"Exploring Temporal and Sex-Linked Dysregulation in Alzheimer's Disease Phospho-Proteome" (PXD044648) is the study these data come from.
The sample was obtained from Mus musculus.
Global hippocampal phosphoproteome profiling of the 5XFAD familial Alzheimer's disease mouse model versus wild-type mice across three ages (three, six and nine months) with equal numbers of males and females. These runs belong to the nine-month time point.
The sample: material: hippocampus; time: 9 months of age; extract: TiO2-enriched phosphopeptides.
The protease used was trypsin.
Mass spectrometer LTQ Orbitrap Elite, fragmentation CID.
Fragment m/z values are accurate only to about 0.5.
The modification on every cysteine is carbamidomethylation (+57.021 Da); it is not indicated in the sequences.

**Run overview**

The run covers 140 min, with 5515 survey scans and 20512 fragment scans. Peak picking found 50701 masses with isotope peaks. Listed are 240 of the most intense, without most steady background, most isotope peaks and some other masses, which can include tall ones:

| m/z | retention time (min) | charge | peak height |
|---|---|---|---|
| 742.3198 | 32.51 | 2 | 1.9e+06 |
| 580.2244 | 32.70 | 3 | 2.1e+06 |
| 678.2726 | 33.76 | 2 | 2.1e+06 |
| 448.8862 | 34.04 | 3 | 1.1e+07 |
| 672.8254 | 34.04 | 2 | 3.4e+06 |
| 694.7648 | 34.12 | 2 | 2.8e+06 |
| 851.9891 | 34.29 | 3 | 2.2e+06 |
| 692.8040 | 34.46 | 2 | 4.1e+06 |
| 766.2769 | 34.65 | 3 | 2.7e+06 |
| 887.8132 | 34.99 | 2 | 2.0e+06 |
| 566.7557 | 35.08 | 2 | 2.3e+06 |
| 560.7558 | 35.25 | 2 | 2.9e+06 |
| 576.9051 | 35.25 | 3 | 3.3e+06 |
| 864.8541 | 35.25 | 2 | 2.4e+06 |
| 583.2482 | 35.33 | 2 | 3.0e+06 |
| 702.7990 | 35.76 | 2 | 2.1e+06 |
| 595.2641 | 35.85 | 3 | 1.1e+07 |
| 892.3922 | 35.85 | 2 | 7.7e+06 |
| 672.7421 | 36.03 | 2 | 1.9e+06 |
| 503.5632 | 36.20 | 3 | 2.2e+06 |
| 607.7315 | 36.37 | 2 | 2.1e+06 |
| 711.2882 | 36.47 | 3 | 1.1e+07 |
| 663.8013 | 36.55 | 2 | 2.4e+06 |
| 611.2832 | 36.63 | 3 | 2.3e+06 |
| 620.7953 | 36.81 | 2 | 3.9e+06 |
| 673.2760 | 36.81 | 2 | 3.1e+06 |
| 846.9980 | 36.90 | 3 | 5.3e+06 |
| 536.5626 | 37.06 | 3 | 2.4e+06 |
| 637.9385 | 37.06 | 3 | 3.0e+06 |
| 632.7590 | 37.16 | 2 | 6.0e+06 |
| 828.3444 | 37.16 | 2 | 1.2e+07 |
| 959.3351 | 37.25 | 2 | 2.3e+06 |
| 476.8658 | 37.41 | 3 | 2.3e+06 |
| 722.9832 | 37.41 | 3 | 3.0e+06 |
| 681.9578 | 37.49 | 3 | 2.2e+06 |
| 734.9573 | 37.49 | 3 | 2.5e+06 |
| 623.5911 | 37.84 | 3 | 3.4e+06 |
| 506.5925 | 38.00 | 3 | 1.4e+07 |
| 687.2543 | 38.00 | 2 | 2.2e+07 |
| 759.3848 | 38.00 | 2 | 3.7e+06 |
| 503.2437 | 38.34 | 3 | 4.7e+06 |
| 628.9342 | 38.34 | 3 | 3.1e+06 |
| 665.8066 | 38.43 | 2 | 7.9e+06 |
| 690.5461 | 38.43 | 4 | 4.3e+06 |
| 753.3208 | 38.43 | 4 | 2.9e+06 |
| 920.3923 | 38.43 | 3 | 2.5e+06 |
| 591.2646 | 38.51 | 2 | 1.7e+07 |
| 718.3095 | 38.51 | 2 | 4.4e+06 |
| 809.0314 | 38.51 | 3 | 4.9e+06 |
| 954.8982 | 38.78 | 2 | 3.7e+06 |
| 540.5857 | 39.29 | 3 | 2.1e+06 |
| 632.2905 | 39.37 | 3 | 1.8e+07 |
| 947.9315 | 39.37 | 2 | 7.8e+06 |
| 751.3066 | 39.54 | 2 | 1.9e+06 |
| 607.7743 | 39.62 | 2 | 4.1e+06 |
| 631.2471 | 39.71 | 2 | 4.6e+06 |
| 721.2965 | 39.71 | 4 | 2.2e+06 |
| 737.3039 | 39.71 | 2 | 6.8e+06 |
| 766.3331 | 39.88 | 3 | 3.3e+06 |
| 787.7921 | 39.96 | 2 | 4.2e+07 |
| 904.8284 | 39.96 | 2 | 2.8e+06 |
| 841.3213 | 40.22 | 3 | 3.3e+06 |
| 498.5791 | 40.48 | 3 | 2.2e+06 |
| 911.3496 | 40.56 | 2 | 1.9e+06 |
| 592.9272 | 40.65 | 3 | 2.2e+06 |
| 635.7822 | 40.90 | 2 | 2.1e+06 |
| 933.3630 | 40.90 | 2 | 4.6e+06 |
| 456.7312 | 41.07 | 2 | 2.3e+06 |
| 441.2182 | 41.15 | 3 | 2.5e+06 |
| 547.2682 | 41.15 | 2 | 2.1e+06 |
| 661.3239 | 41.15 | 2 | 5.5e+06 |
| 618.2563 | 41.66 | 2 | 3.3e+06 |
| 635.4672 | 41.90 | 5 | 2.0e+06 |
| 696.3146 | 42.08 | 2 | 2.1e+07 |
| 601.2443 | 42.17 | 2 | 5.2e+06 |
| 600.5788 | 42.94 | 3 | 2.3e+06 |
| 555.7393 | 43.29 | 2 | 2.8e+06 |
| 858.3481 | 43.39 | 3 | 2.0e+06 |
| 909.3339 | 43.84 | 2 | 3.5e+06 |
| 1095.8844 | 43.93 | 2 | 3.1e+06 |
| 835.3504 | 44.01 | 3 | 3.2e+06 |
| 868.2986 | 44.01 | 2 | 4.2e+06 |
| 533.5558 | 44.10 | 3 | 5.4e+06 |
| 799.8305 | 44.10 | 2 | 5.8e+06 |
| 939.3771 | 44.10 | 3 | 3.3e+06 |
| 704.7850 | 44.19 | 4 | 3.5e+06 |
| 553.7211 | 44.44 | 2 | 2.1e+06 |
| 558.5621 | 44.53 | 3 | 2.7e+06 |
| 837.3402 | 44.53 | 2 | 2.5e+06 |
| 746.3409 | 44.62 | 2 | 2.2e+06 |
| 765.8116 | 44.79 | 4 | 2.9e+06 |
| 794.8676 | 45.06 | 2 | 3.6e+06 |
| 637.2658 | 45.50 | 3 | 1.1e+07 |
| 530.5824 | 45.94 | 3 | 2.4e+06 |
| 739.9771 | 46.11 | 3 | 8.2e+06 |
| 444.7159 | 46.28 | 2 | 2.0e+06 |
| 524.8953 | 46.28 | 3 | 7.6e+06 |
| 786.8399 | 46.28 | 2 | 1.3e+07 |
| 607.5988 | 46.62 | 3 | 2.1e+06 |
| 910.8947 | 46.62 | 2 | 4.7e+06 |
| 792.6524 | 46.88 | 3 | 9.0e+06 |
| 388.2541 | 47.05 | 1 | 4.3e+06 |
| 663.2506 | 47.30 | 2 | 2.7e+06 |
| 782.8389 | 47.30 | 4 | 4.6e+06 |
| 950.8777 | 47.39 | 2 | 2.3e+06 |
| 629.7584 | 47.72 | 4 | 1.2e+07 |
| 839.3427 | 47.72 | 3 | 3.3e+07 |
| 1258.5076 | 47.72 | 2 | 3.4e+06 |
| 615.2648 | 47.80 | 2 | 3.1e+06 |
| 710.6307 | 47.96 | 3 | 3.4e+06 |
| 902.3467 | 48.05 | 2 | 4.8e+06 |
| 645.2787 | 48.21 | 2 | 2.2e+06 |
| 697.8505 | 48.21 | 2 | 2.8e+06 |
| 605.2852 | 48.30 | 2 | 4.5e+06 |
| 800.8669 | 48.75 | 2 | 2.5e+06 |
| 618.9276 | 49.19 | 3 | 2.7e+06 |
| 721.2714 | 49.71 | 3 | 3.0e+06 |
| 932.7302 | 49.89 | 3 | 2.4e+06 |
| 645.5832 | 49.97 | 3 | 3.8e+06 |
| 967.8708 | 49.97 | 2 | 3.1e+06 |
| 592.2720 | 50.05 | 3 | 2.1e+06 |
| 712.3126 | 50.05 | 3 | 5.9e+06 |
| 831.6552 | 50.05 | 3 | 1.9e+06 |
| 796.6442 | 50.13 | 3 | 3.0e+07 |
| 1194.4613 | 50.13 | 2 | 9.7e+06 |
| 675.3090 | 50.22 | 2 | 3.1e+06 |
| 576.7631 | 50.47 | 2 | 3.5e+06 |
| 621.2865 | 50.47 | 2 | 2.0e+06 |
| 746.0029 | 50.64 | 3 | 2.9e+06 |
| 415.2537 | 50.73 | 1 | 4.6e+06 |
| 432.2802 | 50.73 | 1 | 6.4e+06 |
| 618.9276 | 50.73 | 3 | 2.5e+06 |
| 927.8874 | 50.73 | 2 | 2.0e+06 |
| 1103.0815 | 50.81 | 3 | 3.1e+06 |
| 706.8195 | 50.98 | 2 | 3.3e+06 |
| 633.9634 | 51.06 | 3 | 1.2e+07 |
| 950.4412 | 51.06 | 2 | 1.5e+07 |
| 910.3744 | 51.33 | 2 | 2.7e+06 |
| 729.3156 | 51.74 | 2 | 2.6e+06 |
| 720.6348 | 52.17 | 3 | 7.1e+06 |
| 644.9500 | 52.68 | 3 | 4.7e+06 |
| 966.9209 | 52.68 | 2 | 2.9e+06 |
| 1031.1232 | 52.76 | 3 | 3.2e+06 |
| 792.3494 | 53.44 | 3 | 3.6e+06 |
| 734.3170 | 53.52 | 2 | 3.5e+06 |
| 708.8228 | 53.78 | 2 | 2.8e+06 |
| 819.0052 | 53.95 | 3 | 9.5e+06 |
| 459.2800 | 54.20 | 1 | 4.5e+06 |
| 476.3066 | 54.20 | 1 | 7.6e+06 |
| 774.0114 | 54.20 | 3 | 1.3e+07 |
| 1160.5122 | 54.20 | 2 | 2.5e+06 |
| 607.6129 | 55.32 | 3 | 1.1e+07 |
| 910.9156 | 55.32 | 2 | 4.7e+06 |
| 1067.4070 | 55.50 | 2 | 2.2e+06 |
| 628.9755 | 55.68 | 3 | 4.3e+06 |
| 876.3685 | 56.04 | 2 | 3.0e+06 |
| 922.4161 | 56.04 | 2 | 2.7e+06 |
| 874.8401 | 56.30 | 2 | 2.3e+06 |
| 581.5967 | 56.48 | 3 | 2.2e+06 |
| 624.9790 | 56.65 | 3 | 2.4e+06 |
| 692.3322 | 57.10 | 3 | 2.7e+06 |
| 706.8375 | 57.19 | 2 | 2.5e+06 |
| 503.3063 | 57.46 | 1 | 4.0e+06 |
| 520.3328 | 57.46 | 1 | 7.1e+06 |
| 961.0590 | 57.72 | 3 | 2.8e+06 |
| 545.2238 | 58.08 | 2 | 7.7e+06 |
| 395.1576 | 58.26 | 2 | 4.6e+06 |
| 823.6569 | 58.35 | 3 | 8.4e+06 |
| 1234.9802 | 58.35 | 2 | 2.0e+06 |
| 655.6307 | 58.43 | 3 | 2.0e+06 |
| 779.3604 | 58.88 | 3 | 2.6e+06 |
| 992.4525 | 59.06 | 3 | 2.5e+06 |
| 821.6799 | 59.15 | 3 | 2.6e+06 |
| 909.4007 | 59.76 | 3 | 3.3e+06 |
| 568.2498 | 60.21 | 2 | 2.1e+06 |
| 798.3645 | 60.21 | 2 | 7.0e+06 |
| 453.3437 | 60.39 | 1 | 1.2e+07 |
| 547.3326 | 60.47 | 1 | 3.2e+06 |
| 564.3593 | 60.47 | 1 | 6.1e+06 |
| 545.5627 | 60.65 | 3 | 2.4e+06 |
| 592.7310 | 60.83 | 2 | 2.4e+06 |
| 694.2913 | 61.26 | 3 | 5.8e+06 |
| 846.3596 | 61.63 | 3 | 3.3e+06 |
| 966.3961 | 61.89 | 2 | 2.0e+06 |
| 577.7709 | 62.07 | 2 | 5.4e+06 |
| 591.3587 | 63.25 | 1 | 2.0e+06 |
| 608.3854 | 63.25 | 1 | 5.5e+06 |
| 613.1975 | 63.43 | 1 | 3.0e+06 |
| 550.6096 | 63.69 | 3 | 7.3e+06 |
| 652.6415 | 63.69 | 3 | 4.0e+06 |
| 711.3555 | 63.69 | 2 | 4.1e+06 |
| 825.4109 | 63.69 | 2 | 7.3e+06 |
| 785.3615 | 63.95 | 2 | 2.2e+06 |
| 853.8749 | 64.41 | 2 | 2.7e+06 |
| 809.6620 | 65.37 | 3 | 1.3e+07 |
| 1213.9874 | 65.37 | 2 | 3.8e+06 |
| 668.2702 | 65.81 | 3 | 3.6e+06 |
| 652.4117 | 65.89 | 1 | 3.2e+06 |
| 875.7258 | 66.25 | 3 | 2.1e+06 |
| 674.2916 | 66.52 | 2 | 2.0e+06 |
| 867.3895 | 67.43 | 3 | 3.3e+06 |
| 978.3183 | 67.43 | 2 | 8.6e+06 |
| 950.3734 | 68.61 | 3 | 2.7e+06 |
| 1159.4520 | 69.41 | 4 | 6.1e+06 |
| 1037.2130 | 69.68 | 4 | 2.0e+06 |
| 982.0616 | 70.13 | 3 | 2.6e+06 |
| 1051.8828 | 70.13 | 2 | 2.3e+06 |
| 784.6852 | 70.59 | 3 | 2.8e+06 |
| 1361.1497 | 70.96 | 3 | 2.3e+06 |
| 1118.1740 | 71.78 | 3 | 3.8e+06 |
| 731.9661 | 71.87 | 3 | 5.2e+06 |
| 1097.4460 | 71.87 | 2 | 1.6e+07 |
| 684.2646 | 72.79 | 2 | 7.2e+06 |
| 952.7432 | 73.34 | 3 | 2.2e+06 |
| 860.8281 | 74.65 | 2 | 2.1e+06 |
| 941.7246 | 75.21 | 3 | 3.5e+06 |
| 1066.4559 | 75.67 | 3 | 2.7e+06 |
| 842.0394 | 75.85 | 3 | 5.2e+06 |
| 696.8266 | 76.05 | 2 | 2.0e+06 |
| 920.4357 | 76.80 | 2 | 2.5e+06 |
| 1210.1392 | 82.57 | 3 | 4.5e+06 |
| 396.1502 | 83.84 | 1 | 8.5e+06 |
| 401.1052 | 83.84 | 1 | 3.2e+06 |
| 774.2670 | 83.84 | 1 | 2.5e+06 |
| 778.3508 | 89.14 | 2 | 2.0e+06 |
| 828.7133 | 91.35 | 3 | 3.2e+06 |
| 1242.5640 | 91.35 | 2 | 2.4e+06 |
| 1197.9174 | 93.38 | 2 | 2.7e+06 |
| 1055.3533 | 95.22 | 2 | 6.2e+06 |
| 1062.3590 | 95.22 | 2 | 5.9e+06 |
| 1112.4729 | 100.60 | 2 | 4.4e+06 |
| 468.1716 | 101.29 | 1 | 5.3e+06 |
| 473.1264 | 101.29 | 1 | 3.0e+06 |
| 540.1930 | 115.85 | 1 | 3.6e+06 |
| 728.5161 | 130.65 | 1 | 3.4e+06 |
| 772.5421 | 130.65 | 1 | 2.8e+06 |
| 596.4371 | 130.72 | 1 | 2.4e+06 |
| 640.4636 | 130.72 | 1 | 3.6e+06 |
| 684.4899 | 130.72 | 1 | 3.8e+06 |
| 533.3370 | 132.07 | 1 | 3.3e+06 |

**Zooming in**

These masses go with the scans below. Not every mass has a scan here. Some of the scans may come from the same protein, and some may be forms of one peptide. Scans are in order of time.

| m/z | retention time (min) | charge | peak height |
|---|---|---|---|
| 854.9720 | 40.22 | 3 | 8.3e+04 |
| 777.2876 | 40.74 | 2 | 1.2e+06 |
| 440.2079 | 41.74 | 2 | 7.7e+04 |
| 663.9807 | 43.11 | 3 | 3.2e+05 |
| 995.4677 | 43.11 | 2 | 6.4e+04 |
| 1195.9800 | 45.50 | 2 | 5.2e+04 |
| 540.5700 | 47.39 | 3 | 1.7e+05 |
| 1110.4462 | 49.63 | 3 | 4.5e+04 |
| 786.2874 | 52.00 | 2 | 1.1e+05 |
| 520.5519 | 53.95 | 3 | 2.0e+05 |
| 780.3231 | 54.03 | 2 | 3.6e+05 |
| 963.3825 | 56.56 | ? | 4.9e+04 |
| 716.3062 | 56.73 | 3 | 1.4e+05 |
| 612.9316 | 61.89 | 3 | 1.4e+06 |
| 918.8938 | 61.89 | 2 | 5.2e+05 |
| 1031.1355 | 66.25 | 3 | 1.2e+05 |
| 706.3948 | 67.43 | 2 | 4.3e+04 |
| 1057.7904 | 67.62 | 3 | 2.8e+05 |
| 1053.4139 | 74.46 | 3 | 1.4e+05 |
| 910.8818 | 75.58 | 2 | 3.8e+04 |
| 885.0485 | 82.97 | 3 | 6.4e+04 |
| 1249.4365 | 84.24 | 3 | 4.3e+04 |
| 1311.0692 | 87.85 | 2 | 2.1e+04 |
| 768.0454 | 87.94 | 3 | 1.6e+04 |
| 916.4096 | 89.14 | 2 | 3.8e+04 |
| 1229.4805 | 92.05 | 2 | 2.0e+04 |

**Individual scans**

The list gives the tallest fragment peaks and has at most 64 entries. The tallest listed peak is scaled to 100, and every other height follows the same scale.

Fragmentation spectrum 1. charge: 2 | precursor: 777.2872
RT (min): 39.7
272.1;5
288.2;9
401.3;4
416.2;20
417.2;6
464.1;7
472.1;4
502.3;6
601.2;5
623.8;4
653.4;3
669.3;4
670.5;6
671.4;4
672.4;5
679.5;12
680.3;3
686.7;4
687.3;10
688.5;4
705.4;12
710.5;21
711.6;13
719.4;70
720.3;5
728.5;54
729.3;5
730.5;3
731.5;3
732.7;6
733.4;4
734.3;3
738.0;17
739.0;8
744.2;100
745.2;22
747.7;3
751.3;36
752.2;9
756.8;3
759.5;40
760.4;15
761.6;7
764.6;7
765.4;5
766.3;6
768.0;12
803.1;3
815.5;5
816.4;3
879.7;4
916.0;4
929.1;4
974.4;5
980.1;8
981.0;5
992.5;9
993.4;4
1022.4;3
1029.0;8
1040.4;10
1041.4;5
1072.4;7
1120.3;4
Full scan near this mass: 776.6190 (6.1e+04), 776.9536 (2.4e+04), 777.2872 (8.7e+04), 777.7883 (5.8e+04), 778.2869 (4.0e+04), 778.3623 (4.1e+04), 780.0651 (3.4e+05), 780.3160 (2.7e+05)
Interpretation: S(ph)GYSSPGSPGT(ph)PGSR
Assignment confidence: 0.30
Could also be: SGYSS(ph)PGSPGT(ph)PGSR, 0.25; SGYS(ph)SPGSPGT(ph)PGSR, 0.25
Positional isomers that this scan does not fully resolve.
Interpreted peaks, assuming the first:
ion	m/z
prec-H3PO4++	728.5
y7	751.3
y4	416.2
b8-H3PO4	705.4
b11-H3PO4	1040.4
y10	992.5
y7 M+1	752.2
b5-H3PO4	464.1
y4 M+1	417.2
y10-H2O	974.4
b11-H3PO4 M+1	1041.4
b11-H2O	1120.3
y10 M+1	993.4
y7-H2O	733.4
y7-H3PO4	653.4

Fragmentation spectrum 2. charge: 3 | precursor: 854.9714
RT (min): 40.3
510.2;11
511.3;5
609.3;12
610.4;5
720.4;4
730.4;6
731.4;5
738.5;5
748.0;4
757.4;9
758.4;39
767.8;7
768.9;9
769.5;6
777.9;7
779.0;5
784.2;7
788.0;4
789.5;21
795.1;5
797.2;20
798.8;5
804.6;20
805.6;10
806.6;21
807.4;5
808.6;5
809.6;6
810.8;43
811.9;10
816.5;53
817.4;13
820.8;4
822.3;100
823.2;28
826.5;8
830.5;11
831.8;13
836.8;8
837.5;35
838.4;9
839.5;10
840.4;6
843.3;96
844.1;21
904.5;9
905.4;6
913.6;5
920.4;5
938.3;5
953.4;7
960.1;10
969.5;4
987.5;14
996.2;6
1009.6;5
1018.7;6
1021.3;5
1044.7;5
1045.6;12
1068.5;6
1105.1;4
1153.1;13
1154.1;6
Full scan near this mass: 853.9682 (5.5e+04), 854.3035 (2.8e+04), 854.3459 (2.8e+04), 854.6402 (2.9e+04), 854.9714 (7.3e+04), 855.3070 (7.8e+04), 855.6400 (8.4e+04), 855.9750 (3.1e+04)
Interpretation: EESEDDQNHS(ph)DEDNTEVS(ph)PVK
Assignment confidence: 0.85
Could also be: EES(ph)EDDQNHSDEDNTEVS(ph)PVK, 0.10
Positional isomers that this scan does not fully resolve.
Interpreted peaks, assuming the first:
ion	m/z
prec-H3PO4+++	822.3
y16++	987.5
y19++	1153.1
y5	609.3
y4	510.2
y7	839.5
b15-H2O++	904.5
y8	953.4
y9	1068.5
y7 M+1	840.4
y6	738.5
y5 M+1	610.4

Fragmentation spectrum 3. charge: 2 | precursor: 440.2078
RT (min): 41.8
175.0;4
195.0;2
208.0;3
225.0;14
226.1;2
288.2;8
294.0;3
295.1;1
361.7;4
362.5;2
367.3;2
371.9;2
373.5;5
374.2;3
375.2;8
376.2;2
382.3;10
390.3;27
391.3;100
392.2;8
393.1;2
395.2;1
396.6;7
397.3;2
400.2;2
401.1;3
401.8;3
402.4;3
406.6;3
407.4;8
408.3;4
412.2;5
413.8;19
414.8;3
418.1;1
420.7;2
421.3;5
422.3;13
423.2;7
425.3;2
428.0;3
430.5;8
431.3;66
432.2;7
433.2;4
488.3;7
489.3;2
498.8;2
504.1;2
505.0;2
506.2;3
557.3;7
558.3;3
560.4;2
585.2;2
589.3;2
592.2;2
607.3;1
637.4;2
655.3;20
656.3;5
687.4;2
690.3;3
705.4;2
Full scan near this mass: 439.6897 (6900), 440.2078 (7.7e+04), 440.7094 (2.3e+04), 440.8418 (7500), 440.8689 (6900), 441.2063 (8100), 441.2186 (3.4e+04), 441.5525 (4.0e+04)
Interpretation: SHS(ph)LSIR
Assignment confidence: 0.99
Could also be: none found
Interpreted peaks:
ion	m/z
prec-H3PO4++	391.3
prec-H2O++	431.3
y5	655.3
b2	225.0
y3	375.2
y2	288.2
y5-H3PO4	557.3
y4	488.3
y5 M+1	656.3
y1	175.0
y5-H3PO4 M+1	558.3
b6-H2O	687.4
b6	705.4
y4 M+1	489.3
b5	592.2
y3 M+1	376.2
b6-H3PO4	607.3

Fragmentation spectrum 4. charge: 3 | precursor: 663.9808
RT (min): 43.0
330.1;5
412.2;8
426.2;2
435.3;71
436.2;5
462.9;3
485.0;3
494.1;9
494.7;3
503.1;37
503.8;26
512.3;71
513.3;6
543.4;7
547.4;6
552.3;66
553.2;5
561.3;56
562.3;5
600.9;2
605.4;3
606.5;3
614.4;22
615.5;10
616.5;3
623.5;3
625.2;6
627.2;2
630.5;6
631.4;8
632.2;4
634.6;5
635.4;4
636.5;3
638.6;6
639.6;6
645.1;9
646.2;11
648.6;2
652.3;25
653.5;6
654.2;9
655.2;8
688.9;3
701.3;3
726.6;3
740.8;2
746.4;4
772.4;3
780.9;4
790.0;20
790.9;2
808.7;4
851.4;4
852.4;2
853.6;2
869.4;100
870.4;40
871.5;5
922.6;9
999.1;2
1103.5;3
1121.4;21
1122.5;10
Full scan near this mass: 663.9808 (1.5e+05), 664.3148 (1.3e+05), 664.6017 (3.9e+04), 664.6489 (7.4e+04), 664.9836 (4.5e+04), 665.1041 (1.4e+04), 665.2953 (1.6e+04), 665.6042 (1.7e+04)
Interpretation: RSSQPS(ph)PTTVPASDSPPAK
Assignment confidence: 0.90
Could also be: none found
Interpreted peaks:
ion	m/z
y9	869.4
y9++	435.3
b10-H2O++	552.3
b10++	561.3
y9 M+1	870.4
b9-H2O++ or b9-NH3++	503.1
y6	614.4
b10	1121.4
b15++	790.0
y6 M+1	615.5
b10 M+1	1122.5
b12++	645.1
b18++	922.6
prec-H3PO4+++	631.4
b14++	746.4
y10++	485.0
y7	701.3
b13++	688.9
b9-H3PO4++	462.9
y8	772.4
b15-H3PO4++	740.8

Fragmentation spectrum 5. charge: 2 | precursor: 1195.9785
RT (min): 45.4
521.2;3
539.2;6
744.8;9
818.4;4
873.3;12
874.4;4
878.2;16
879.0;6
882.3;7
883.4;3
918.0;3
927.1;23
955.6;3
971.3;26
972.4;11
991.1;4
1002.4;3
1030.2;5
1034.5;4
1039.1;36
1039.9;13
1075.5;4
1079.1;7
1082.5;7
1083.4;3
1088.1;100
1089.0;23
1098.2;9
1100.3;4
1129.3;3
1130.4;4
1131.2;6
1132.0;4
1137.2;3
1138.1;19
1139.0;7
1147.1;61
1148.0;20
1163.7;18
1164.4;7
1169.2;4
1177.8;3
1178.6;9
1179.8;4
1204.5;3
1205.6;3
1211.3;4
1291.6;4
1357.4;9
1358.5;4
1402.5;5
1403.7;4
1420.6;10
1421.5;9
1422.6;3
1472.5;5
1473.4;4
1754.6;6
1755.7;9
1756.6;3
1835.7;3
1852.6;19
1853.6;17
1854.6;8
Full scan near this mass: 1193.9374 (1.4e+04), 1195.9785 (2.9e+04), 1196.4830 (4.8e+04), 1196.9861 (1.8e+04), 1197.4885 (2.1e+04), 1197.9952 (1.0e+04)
Interpretation: ESPPQPPADDGAEEPGS(ph)ETSDAK
Assignment confidence: 0.40
Could also be: ESPPQPPADDGAEEPGSETS(ph)DAK, 0.40; ESPPQPPADDGAEEPGSET(ph)SDAK, 0.20
Positional isomers that this scan does not fully resolve.
Interpreted peaks, assuming the first:
ion	m/z
y21++	1088.1
prec-H3PO4++	1147.1
y21-H3PO4++	1039.1
y9	971.3
y18++	927.1
y18 or b18-H2O	1852.6
y18-H3PO4++ or y17++	878.2
y9-H3PO4	873.3
y9 M+1	972.4
b14	1420.6
b14 M+1	1421.5
y13	1357.4
y17	1755.7
y18-H3PO4	1754.6
b5	539.2
y14	1472.5
y13 M+1	1358.5
y10	1100.3
b13	1291.6
y14 M+1	1473.4
b10	1034.5
y10-H3PO4	1002.4
y18-NH3	1835.7
y17 M+1	1756.6

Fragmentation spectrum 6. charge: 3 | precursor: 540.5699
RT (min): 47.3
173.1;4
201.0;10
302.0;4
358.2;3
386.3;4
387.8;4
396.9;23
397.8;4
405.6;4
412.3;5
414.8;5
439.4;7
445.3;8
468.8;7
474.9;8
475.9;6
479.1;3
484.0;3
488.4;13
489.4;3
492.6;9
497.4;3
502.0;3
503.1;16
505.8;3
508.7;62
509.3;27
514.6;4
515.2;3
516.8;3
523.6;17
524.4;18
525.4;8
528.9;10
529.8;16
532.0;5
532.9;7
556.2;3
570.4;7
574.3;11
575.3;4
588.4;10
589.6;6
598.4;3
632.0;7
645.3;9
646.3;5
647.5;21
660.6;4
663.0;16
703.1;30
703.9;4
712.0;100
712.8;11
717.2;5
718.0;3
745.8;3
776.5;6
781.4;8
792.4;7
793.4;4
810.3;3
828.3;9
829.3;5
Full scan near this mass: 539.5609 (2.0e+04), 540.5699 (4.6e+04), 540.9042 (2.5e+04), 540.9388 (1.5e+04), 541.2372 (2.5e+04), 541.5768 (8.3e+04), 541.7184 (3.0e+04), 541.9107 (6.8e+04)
Interpretation: KDSGS(ph)SSVFAESPGGK
Assignment confidence: 0.30
Could also be: KDS(ph)GSSSVFAESPGGK, 0.25; KDSGSS(ph)SVFAESPGGK, 0.25; KDSGSSS(ph)VFAESPGGK, 0.15
Positional isomers that this scan does not fully resolve.
Interpreted peaks, assuming the first:
ion	m/z
y8++	396.9
b10++	523.6
b9++	488.4
y6	574.3
b11++	588.4
b8	828.3
y7	645.3
b10-H3PO4++	474.9
y5	445.3
b9-H3PO4++	439.4
y8	792.4
b8++	414.8
y7 M+1	646.3
b8 M+1	829.3
y8 M+1	793.4
y6 M+1	575.3
y4	358.2

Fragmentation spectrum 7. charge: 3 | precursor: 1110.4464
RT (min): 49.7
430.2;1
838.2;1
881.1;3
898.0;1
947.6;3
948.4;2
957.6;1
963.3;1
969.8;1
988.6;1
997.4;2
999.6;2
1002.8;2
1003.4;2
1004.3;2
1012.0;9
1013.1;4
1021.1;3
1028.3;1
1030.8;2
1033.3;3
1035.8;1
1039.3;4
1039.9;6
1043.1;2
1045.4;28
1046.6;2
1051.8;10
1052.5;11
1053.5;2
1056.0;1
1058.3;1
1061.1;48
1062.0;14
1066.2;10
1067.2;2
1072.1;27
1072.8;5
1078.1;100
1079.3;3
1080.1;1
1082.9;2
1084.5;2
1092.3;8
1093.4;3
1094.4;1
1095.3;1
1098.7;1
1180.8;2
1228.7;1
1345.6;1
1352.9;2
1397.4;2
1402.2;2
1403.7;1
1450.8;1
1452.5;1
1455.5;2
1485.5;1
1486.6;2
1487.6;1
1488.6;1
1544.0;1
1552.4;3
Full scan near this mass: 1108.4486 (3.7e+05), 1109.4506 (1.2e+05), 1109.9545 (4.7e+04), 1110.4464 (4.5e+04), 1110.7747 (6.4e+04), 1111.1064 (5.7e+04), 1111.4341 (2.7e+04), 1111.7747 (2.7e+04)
Interpretation: HSSDVLKEES(ph)EDDQNHS(ph)DEDNTEVSPVK
Assignment confidence: 0.20
Could also be: HS(ph)SDVLKEESEDDQNHS(ph)DEDNTEVSPVK, 0.20; HSS(ph)DVLKEESEDDQNHS(ph)DEDNTEVSPVK, 0.20
Positional isomers that this scan does not fully resolve.
Interpreted peaks, assuming the first:
ion	m/z
prec-H3PO4+++	1078.1
y16++	947.6
y26-H3PO4+++	1003.4

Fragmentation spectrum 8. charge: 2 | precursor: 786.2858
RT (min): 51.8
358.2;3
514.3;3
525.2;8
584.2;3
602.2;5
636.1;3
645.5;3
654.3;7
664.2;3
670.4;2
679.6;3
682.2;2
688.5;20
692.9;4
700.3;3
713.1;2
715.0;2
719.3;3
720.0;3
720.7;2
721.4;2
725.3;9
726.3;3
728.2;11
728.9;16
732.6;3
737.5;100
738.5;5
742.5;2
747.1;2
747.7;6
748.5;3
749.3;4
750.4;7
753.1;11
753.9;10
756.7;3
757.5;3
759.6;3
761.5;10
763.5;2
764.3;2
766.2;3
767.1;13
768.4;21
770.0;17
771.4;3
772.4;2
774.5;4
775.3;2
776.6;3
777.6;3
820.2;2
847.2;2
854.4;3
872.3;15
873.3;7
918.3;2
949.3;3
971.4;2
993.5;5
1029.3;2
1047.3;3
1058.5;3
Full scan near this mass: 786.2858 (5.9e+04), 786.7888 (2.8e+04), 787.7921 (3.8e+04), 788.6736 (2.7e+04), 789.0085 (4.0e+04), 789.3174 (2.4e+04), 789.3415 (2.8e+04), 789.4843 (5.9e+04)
Interpretation: DSGS(ph)SSVFAES(ph)PGGK
Assignment confidence: 0.45
Could also be: DS(ph)GSSSVFAES(ph)PGGK, 0.35; DSGSS(ph)SVFAES(ph)PGGK, 0.15
Positional isomers that this scan does not fully resolve.
Interpreted peaks, assuming the first:
ion	m/z
prec-H3PO4++	737.5
y14++	728.9
y8	872.3
y7	725.3
y5	525.2
y6	654.3
b7-H3PO4	602.2
y8-H3PO4	774.5
b8-H3PO4	749.3
y7 M+1	726.3
b10-H3PO4	949.3
b10	1047.3
y10	1058.5
y8-H2O	854.4
y4	358.2
b7	700.3
y9	971.4
b8	847.2
b7-H2O	682.2
b9	918.3
b9-H3PO4	820.2

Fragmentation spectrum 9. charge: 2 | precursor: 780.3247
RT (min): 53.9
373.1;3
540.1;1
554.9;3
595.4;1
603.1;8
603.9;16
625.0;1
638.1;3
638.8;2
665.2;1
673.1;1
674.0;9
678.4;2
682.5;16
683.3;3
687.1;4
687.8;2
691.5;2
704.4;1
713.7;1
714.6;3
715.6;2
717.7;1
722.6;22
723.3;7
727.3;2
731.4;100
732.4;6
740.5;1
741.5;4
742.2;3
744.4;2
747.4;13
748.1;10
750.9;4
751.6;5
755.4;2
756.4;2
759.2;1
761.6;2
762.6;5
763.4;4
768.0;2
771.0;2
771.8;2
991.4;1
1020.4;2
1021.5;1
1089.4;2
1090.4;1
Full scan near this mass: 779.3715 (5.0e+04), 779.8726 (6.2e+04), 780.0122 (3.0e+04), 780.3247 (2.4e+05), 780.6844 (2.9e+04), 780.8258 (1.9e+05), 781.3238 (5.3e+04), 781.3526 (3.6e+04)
Interpretation: DAS(ph)PINRWS(ph)PTR
Assignment confidence: 0.95
Could also be: none found
Interpreted peaks:
ion	m/z
prec-H3PO4++	731.4
y11++	722.6
y9++	603.9
y11-H3PO4++	674.0
y9-H3PO4++	554.9
y3	373.1
b9-H3PO4	1089.4
b9-H3PO4 M+1	1090.4

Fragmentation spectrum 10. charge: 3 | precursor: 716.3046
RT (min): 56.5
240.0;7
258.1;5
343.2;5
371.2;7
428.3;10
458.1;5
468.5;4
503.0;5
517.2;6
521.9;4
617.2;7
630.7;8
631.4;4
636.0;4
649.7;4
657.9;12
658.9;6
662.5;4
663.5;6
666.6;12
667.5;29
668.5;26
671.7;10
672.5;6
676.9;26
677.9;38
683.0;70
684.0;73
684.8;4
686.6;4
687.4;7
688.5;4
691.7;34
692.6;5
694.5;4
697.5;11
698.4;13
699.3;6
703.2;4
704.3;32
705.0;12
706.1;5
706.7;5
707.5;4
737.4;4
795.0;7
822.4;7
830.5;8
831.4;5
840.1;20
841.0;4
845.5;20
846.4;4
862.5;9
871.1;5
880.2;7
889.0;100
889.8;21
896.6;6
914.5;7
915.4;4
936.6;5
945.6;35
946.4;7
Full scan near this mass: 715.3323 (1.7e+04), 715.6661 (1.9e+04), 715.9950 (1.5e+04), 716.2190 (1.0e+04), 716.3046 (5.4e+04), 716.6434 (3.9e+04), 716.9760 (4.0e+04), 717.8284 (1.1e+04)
Interpretation: GSLISTDS(ph)GNS(ph)LPDRNPEK
Assignment confidence: 0.50
Could also be: GSLIST(ph)DSGNS(ph)LPDRNPEK, 0.30; GSLIST(ph)DS(ph)GNSLPDRNPEK, 0.10
Positional isomers that this scan does not fully resolve.
Interpreted peaks, assuming the first:
ion	m/z
y15++	889.0
prec-H3PO4+++	684.0
y16++	945.6
y14++	845.5
y15-H3PO4++	840.1
y18+++	697.5
y7++	428.3
y16+++	630.7
b10-H3PO4	914.5
y13++	795.0
b4	371.2
y16-H3PO4++	896.6
b10-H3PO4 M+1	915.4
y12++	737.4

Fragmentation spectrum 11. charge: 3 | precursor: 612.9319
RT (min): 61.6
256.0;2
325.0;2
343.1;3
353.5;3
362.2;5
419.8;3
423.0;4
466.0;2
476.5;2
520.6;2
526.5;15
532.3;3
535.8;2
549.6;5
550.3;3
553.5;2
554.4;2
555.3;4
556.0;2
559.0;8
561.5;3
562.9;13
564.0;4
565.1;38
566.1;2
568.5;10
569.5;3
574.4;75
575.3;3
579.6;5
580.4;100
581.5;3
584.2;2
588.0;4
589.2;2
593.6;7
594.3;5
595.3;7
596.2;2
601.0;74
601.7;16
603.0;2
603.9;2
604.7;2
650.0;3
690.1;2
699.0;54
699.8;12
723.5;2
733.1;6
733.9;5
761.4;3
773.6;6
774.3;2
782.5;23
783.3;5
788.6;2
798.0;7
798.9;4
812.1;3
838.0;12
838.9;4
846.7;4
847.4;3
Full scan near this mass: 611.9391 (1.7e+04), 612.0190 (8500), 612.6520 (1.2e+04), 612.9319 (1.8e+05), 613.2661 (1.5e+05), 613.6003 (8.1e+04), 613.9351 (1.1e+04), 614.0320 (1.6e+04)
Interpretation: GSES(ph)PNSFLDQEYRK
Assignment confidence: 0.98
Could also be: none found
Interpreted peaks:
ion	m/z
prec-H3PO4+++	580.4
y11++	699.0
y13+++	565.1
y12++	782.5
y13-H2O+++	559.0
y13-H3PO4++	798.0
y4	595.3
b4-H3PO4	343.1
y4 M+1	596.2

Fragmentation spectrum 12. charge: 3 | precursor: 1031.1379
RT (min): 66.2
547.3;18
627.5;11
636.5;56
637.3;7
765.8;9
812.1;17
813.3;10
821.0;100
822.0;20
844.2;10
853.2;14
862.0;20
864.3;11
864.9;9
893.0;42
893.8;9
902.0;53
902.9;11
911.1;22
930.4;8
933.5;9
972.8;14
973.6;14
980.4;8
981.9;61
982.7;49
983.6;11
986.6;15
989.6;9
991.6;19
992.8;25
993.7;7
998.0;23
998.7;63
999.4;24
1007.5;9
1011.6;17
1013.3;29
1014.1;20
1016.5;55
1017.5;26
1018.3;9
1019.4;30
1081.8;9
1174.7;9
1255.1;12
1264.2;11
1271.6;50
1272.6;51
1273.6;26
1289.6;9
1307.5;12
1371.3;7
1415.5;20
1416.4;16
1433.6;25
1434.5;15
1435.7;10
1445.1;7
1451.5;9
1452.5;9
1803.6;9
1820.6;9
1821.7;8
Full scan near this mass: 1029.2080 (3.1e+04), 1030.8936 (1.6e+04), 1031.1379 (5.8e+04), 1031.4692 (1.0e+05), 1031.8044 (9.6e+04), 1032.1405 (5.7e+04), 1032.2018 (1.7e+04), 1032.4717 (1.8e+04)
Interpretation: EESLAREDS(ph)PLGSPGSQPGTPDEQPVFGK
Assignment confidence: 0.80
Could also be: EES(ph)LAREDSPLGSPGSQPGTPDEQPVFGK, 0.10
Positional isomers that this scan does not fully resolve.
Interpreted peaks, assuming the first:
ion	m/z
y16++	821.0
prec-H3PO4+++	998.7
y12++	636.5
y9	1016.5
b17-H2O++	902.0
y12	1271.6
y18++	893.0
y9 M+1	1017.5
b13-H2O	1433.6
b9-H3PO4 or y9-NH3	999.4
y20++	998.0
b17++	911.1
b17-H3PO4++	862.0
y5	547.3
y16-H2O++	812.1
b13-H2O M+1	1434.5
b11	1307.5
y17++	864.3
b24-H2O++	1264.2
y11	1174.7
b20-H3PO4++ or y20-NH3++	989.6
b13	1451.5
b13 M+1	1452.5
b14-H2O++	765.8
y21++	1081.8
b11-H2O	1289.6
b17	1820.6
b17 M+1	1821.7
b8	930.4
b27++	1445.1
b26++	1371.3

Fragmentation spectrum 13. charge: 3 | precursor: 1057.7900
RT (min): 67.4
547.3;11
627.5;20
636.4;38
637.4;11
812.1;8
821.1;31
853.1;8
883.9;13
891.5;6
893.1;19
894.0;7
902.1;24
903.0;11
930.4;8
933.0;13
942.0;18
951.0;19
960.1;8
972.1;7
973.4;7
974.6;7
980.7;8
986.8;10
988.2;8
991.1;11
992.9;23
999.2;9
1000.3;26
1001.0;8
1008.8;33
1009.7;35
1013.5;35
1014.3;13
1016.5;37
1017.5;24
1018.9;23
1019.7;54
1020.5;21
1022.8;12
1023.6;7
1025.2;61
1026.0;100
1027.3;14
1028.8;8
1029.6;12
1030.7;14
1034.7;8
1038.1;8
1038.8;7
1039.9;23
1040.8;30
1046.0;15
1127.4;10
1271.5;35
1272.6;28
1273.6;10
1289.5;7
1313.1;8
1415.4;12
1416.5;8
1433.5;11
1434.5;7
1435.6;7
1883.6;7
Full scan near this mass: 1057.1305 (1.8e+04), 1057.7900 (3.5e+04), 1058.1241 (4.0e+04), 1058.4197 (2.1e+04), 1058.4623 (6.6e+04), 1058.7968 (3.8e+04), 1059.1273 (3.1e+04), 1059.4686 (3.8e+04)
Interpretation: EESLAREDS(ph)PLGS(ph)PGSQPGTPDEQPVFGK
Assignment confidence: 0.85
Could also be: none found
Interpreted peaks:
ion	m/z
prec-H3PO4+++	1025.2
y12++	636.4
y9	1016.5
y12	1271.5
y16++	821.1
y12 M+1	1272.6
b17-H3PO4++	902.1
y9 M+1	1017.5
b19-H2O++	1018.9
b17++	951.0
b17-H2O++	942.0
y18-H3PO4++	883.9
y18++	933.0
y5	547.3
b13-H3PO4	1433.5
b21++	1127.4
b8	930.4
y20++	1038.1
y16-H2O++	812.1
y19-H2O++	980.7
b17-NH3	1883.6
b13-H3PO4 M+1	1434.5
b11-H2O	1289.5
y27+++	972.1

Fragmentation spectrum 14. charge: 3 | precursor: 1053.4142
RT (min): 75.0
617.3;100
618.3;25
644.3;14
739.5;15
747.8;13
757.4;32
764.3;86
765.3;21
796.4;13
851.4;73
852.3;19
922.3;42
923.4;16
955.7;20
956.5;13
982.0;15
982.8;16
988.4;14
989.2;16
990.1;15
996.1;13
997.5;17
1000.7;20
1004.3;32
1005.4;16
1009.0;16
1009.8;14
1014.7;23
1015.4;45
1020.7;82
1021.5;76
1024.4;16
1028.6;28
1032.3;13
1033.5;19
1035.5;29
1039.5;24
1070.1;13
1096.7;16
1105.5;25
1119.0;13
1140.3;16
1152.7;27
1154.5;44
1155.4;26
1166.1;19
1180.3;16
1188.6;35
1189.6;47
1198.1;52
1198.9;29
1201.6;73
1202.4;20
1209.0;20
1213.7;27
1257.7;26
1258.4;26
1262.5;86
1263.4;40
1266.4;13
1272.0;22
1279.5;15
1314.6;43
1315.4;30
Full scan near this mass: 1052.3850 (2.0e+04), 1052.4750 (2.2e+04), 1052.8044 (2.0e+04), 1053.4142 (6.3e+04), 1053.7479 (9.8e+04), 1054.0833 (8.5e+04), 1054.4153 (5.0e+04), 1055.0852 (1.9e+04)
Interpretation: ESQSVLIADGDGS(ph)EVS(ph)DEEEASFPSEER
Assignment confidence: 0.85
Could also be: none found
Interpreted peaks:
ion	m/z
y5	617.3
b23-H2O++	1262.5
y6	764.3
prec-H3PO4+++	1020.7
y21++	1201.6
y7	851.4
b22++	1198.1
b21++ or b12-H2O	1154.5
y23++ or b25-H3PO4++	1314.6
y8	922.3
b7	757.4
y22++	1258.4
y5 M+1	618.3
b21-H3PO4++	1105.5
y6 M+1	765.3
y22-H3PO4++	1209.0
y20++	1166.1
y7 M+1	852.3
y8 M+1	923.4
b6	644.3
b20-H3PO4++	1070.1
b20++	1119.0
y13++	796.4

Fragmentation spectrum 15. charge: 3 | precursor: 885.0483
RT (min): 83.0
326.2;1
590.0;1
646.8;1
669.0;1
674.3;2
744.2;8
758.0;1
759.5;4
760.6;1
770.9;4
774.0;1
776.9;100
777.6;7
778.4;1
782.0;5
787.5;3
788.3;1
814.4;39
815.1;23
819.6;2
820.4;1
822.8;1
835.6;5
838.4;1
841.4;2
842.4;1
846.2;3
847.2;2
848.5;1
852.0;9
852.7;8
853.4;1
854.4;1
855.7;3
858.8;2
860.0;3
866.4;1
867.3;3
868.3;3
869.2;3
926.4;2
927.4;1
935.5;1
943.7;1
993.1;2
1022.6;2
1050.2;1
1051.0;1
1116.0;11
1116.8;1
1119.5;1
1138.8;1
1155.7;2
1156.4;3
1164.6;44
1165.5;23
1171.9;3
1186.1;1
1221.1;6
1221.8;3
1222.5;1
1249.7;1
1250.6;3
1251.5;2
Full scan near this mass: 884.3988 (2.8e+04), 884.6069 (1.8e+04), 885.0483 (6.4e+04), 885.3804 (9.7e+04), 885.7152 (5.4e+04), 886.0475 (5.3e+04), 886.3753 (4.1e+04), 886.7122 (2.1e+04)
Interpretation: LVLPMDDS(ph)EPALNSLDDTRHS(ph)PA
Assignment confidence: 0.65
Could also be: LVLPMDDS(ph)EPALNSLDDT(ph)RHSPA, 0.15; LVLPMDDS(ph)EPALNS(ph)LDDTRHSPA, 0.10; LVLPMDDSEPALNS(ph)LDDTRHS(ph)PA, 0.05
Positional isomers that this scan does not fully resolve.
Interpreted peaks, assuming the first:
ion	m/z
y20+++	776.9
y20++	1164.6
y21+++	814.4
y19++	1116.0
y15++	852.0
y20-H3PO4+++ or y19+++	744.2
y21++	1221.1
y21-H3PO4++	1171.9
y14++	787.5
y22-H3PO4++	1221.8
y17++	993.1
y16-H2O++	926.4

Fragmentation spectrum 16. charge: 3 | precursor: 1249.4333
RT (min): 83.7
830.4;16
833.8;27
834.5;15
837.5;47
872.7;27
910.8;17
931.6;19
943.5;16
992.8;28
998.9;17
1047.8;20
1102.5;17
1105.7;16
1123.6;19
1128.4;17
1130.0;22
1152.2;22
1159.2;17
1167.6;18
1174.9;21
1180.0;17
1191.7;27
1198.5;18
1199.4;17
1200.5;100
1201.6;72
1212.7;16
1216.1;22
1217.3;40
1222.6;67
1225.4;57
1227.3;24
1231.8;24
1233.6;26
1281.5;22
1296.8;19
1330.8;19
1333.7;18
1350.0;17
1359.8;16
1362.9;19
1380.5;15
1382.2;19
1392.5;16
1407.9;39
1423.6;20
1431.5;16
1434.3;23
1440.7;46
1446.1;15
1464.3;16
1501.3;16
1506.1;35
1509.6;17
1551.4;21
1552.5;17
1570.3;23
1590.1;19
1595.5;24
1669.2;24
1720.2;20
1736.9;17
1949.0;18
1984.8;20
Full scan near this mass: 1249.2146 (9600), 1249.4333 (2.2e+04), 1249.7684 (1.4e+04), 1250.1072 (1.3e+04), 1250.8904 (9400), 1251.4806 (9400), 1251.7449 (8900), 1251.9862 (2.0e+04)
Interpretation: AGSPLLCGPRAGGVGILVLLLLGLLRLPPTLSARPVK with an M+1 precursor
Assignment confidence: 0.35
Could also be: M(ox)SLSAGLPVRPLLLLLLLLWSVAPQALPPLPTLVK, 0.25
The fragments do not clearly separate these candidates.
Interpreted peaks, assuming the first:
ion	m/z
b36+++	1200.5
y36+++	1225.4
b30+++	992.8
y26++ or b15-NH3	1333.7
y22++	1198.5
b35+++	1167.6
b28-H2O++	1380.5

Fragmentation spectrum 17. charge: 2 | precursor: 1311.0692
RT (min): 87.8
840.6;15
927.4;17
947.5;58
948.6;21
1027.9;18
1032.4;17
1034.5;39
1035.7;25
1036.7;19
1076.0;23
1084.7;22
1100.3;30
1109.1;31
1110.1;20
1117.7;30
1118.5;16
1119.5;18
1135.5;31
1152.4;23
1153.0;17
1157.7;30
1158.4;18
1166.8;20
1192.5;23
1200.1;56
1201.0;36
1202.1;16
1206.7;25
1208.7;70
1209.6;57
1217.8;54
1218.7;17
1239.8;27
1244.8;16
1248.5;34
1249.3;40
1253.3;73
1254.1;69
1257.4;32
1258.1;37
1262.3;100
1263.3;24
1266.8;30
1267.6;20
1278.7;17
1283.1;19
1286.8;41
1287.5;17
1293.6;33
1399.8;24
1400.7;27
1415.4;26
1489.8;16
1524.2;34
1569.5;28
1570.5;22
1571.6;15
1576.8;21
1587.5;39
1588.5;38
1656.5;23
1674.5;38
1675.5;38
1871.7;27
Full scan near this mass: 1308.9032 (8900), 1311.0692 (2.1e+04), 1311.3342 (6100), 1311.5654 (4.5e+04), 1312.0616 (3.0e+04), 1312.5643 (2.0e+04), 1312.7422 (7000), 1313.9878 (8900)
Interpretation: DKEETEGNESS(ph)EATSPVNAIYSLA
Assignment confidence: 0.60
Could also be: DKEETEGNES(ph)SEATSPVNAIYSLA, 0.25
Positional isomers that this scan does not fully resolve.
Interpreted peaks, assuming the first:
ion	m/z
prec-H3PO4++	1262.3
y9	947.5
b23-H3PO4++	1217.8
y10	1034.5
b14	1587.5
b15 M+1	1675.5
b15	1674.5
b14 M+1	1588.5
y11	1135.5
b14-H2O	1569.5
b12	1415.4
y12	1206.7
b15-H2O	1656.5
y9 M+1	948.6
b10	1119.5
b9	1032.4

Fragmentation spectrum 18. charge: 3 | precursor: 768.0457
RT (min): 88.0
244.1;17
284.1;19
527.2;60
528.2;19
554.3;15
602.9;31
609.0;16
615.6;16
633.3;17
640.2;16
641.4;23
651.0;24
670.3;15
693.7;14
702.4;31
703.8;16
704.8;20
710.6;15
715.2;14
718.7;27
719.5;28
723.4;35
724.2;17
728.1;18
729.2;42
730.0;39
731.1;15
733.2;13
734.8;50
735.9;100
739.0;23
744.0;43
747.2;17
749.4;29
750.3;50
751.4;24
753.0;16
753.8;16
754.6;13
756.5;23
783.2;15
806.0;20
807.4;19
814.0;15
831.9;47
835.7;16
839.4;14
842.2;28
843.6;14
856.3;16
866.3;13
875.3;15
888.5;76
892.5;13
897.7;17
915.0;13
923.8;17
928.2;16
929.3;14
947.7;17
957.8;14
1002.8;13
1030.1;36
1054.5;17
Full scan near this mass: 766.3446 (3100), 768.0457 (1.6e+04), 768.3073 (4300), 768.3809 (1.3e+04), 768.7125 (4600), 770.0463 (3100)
Interpretation: LSS(ph)GEGPVLANVSELELPADPK
Assignment confidence: 0.45
Could also be: LS(ph)SGEGPVLANVSELELPADPK, 0.35; LSSGEGPVLANVS(ph)ELELPADPK, 0.10
Positional isomers that this scan does not fully resolve.
Interpreted peaks, assuming the first:
ion	m/z
b17++	888.5
y5	527.2
b16++	831.9
b20++	1030.1
b12++	602.9
b15-H3PO4++	718.7
b8	807.4
y5 M+1	528.2
y2	244.1
y6	640.2
b16-H3PO4++	783.2
y17++	875.3
b17-H3PO4++	839.4

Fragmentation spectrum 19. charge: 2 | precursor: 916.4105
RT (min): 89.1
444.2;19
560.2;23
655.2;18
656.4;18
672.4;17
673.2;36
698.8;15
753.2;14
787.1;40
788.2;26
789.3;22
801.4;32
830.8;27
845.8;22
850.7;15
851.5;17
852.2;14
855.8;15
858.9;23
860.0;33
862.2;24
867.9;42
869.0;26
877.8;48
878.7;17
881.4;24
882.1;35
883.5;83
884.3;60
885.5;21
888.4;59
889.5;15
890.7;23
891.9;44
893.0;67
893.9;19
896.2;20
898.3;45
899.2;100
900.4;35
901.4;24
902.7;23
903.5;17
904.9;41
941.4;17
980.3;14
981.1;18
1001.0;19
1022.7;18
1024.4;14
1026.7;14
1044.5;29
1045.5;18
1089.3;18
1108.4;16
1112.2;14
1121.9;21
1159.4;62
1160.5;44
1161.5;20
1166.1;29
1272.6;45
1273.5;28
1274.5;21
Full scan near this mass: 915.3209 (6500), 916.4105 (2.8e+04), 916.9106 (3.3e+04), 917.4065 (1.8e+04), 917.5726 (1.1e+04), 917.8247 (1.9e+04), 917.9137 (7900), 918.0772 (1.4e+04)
Interpretation: DGSGY(ph)IDENELDALLK
Assignment confidence: 0.75
Could also be: DGS(ph)GYIDENELDALLK, 0.10
Positional isomers that this scan does not fully resolve.
Interpreted peaks, assuming the first:
ion	m/z
b8-H2O	899.2
y10	1159.4
y11	1272.6
y10 M+1	1160.5
y13++	787.1
b6	673.2
y7	801.4
y9	1044.5
y15++	858.9
b5	560.2
y4	444.2
b6-H2O	655.2
y9 M+1	1045.5
y6	672.4

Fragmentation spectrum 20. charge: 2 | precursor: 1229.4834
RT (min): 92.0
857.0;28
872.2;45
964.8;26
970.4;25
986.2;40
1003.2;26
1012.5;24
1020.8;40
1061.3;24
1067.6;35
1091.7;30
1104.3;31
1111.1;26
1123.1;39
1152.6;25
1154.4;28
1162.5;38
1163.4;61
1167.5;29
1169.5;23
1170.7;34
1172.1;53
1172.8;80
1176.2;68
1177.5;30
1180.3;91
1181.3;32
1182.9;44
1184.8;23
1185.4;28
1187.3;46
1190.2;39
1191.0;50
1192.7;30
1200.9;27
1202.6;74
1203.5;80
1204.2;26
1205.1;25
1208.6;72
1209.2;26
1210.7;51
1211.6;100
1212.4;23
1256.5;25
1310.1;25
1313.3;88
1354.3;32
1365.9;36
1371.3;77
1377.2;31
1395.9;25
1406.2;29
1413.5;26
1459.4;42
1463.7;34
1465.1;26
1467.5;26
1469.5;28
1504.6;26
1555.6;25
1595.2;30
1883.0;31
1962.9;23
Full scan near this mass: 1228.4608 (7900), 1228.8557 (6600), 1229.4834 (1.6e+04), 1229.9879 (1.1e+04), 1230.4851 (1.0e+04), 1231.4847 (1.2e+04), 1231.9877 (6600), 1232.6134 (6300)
Interpretation: EETEGNESSEAT(ph)S(ph)PVNAIYSLA
Assignment confidence: 0.15
Could also be: EETEGNES(ph)SEATS(ph)PVNAIYSLA, 0.10; EETEGNES(ph)SEAT(ph)SPVNAIYSLA, 0.10; EETEGNESS(ph)EATS(ph)PVNAIYSLA, 0.05
Positional isomers that this scan does not fully resolve.
Interpreted peaks, assuming the first:
ion	m/z
prec-H3PO4++	1180.3
b11	1163.4
b13-H3PO4	1413.5

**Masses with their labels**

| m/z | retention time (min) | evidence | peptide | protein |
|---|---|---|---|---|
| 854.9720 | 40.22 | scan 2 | EESEDDQNHS(ph)DEDNTEVS(ph)PVK (site uncertain) | Rasgrf1 |
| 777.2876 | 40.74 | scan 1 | S(ph)GYSSPGSPGT(ph)PGSR (site uncertain) | Mapt |
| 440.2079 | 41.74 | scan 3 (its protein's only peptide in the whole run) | SHS(ph)LSIR | Wdr37 (rests on one peptide) |
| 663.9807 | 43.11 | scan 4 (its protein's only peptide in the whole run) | RSSQPS(ph)PTTVPASDSPPAK | Map7d1 (rests on one peptide) |
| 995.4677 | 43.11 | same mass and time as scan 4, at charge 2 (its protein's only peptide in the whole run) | RSSQPS(ph)PTTVPASDSPPAK | Map7d1 (rests on one peptide) |
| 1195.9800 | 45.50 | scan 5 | ESPPQPPADDGAEEPGS(ph)ETSDAK (site uncertain) | Mapt |
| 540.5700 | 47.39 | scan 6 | KDSGS(ph)SSVFAESPGGK (site uncertain) | Srcin1 |
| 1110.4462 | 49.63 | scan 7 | HSSDVLKEES(ph)EDDQNHS(ph)DEDNTEVSPVK (only a guess) | Rasgrf1, if the peptide is right |
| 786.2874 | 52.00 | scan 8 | DSGS(ph)SSVFAES(ph)PGGK (site uncertain) | Srcin1 |
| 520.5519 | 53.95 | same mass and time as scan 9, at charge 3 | DAS(ph)PINRWS(ph)PTR | Prp4k |
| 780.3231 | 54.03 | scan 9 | DAS(ph)PINRWS(ph)PTR | Prp4k |
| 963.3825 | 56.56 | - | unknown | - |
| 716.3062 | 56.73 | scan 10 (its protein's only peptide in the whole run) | GSLISTDS(ph)GNS(ph)LPDRNPEK (site uncertain) | Dock9 (rests on one peptide) |
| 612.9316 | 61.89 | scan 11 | GSES(ph)PNSFLDQEYRK | Cnksr2 |
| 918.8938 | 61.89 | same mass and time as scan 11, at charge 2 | GSES(ph)PNSFLDQEYRK | Cnksr2 |
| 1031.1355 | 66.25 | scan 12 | EESLAREDS(ph)PLGSPGSQPGTPDEQPVFGK (site uncertain) | Ermn |
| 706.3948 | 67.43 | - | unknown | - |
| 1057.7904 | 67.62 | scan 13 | EESLAREDS(ph)PLGS(ph)PGSQPGTPDEQPVFGK | Ermn |
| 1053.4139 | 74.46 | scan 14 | ESQSVLIADGDGS(ph)EVS(ph)DEEEASFPSEER | Gak |
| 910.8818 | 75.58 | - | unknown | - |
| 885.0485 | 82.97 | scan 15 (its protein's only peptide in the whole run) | LVLPMDDS(ph)EPALNSLDDTRHS(ph)PA (site uncertain) | Slc9a6 (rests on one peptide) |
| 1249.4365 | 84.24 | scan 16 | AGSPLLCGPRAGGVGILVLLLLGLLRLPPTLSARPVK with an M+1 precursor (only a guess) | - |
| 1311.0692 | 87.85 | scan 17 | DKEETEGNESS(ph)EATSPVNAIYSLA (site uncertain) | Nfasc |
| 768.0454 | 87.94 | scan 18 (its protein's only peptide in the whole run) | LSS(ph)GEGPVLANVSELELPADPK (site uncertain) | Fgfr3 (rests on one peptide) |
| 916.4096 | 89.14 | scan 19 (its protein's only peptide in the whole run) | DGSGY(ph)IDENELDALLK (site uncertain) | Calb2 (rests on one peptide) |
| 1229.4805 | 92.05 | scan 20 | EETEGNESSEAT(ph)S(ph)PVNAIYSLA (only a guess) | Nfasc, if the peptide is right |

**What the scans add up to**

- Scans 1 and 5: 2 peptides of Microtubule-associated protein tau (Mapt, P10637). These scans cover residues 34-56 and 487-501 of its 733 residues.
- Scans 6 and 8: 2 peptides of SRC kinase signaling inhibitor 1 (Srcin1, Q9QWI6). These scans cover residues 577-592 of its 1250 residues.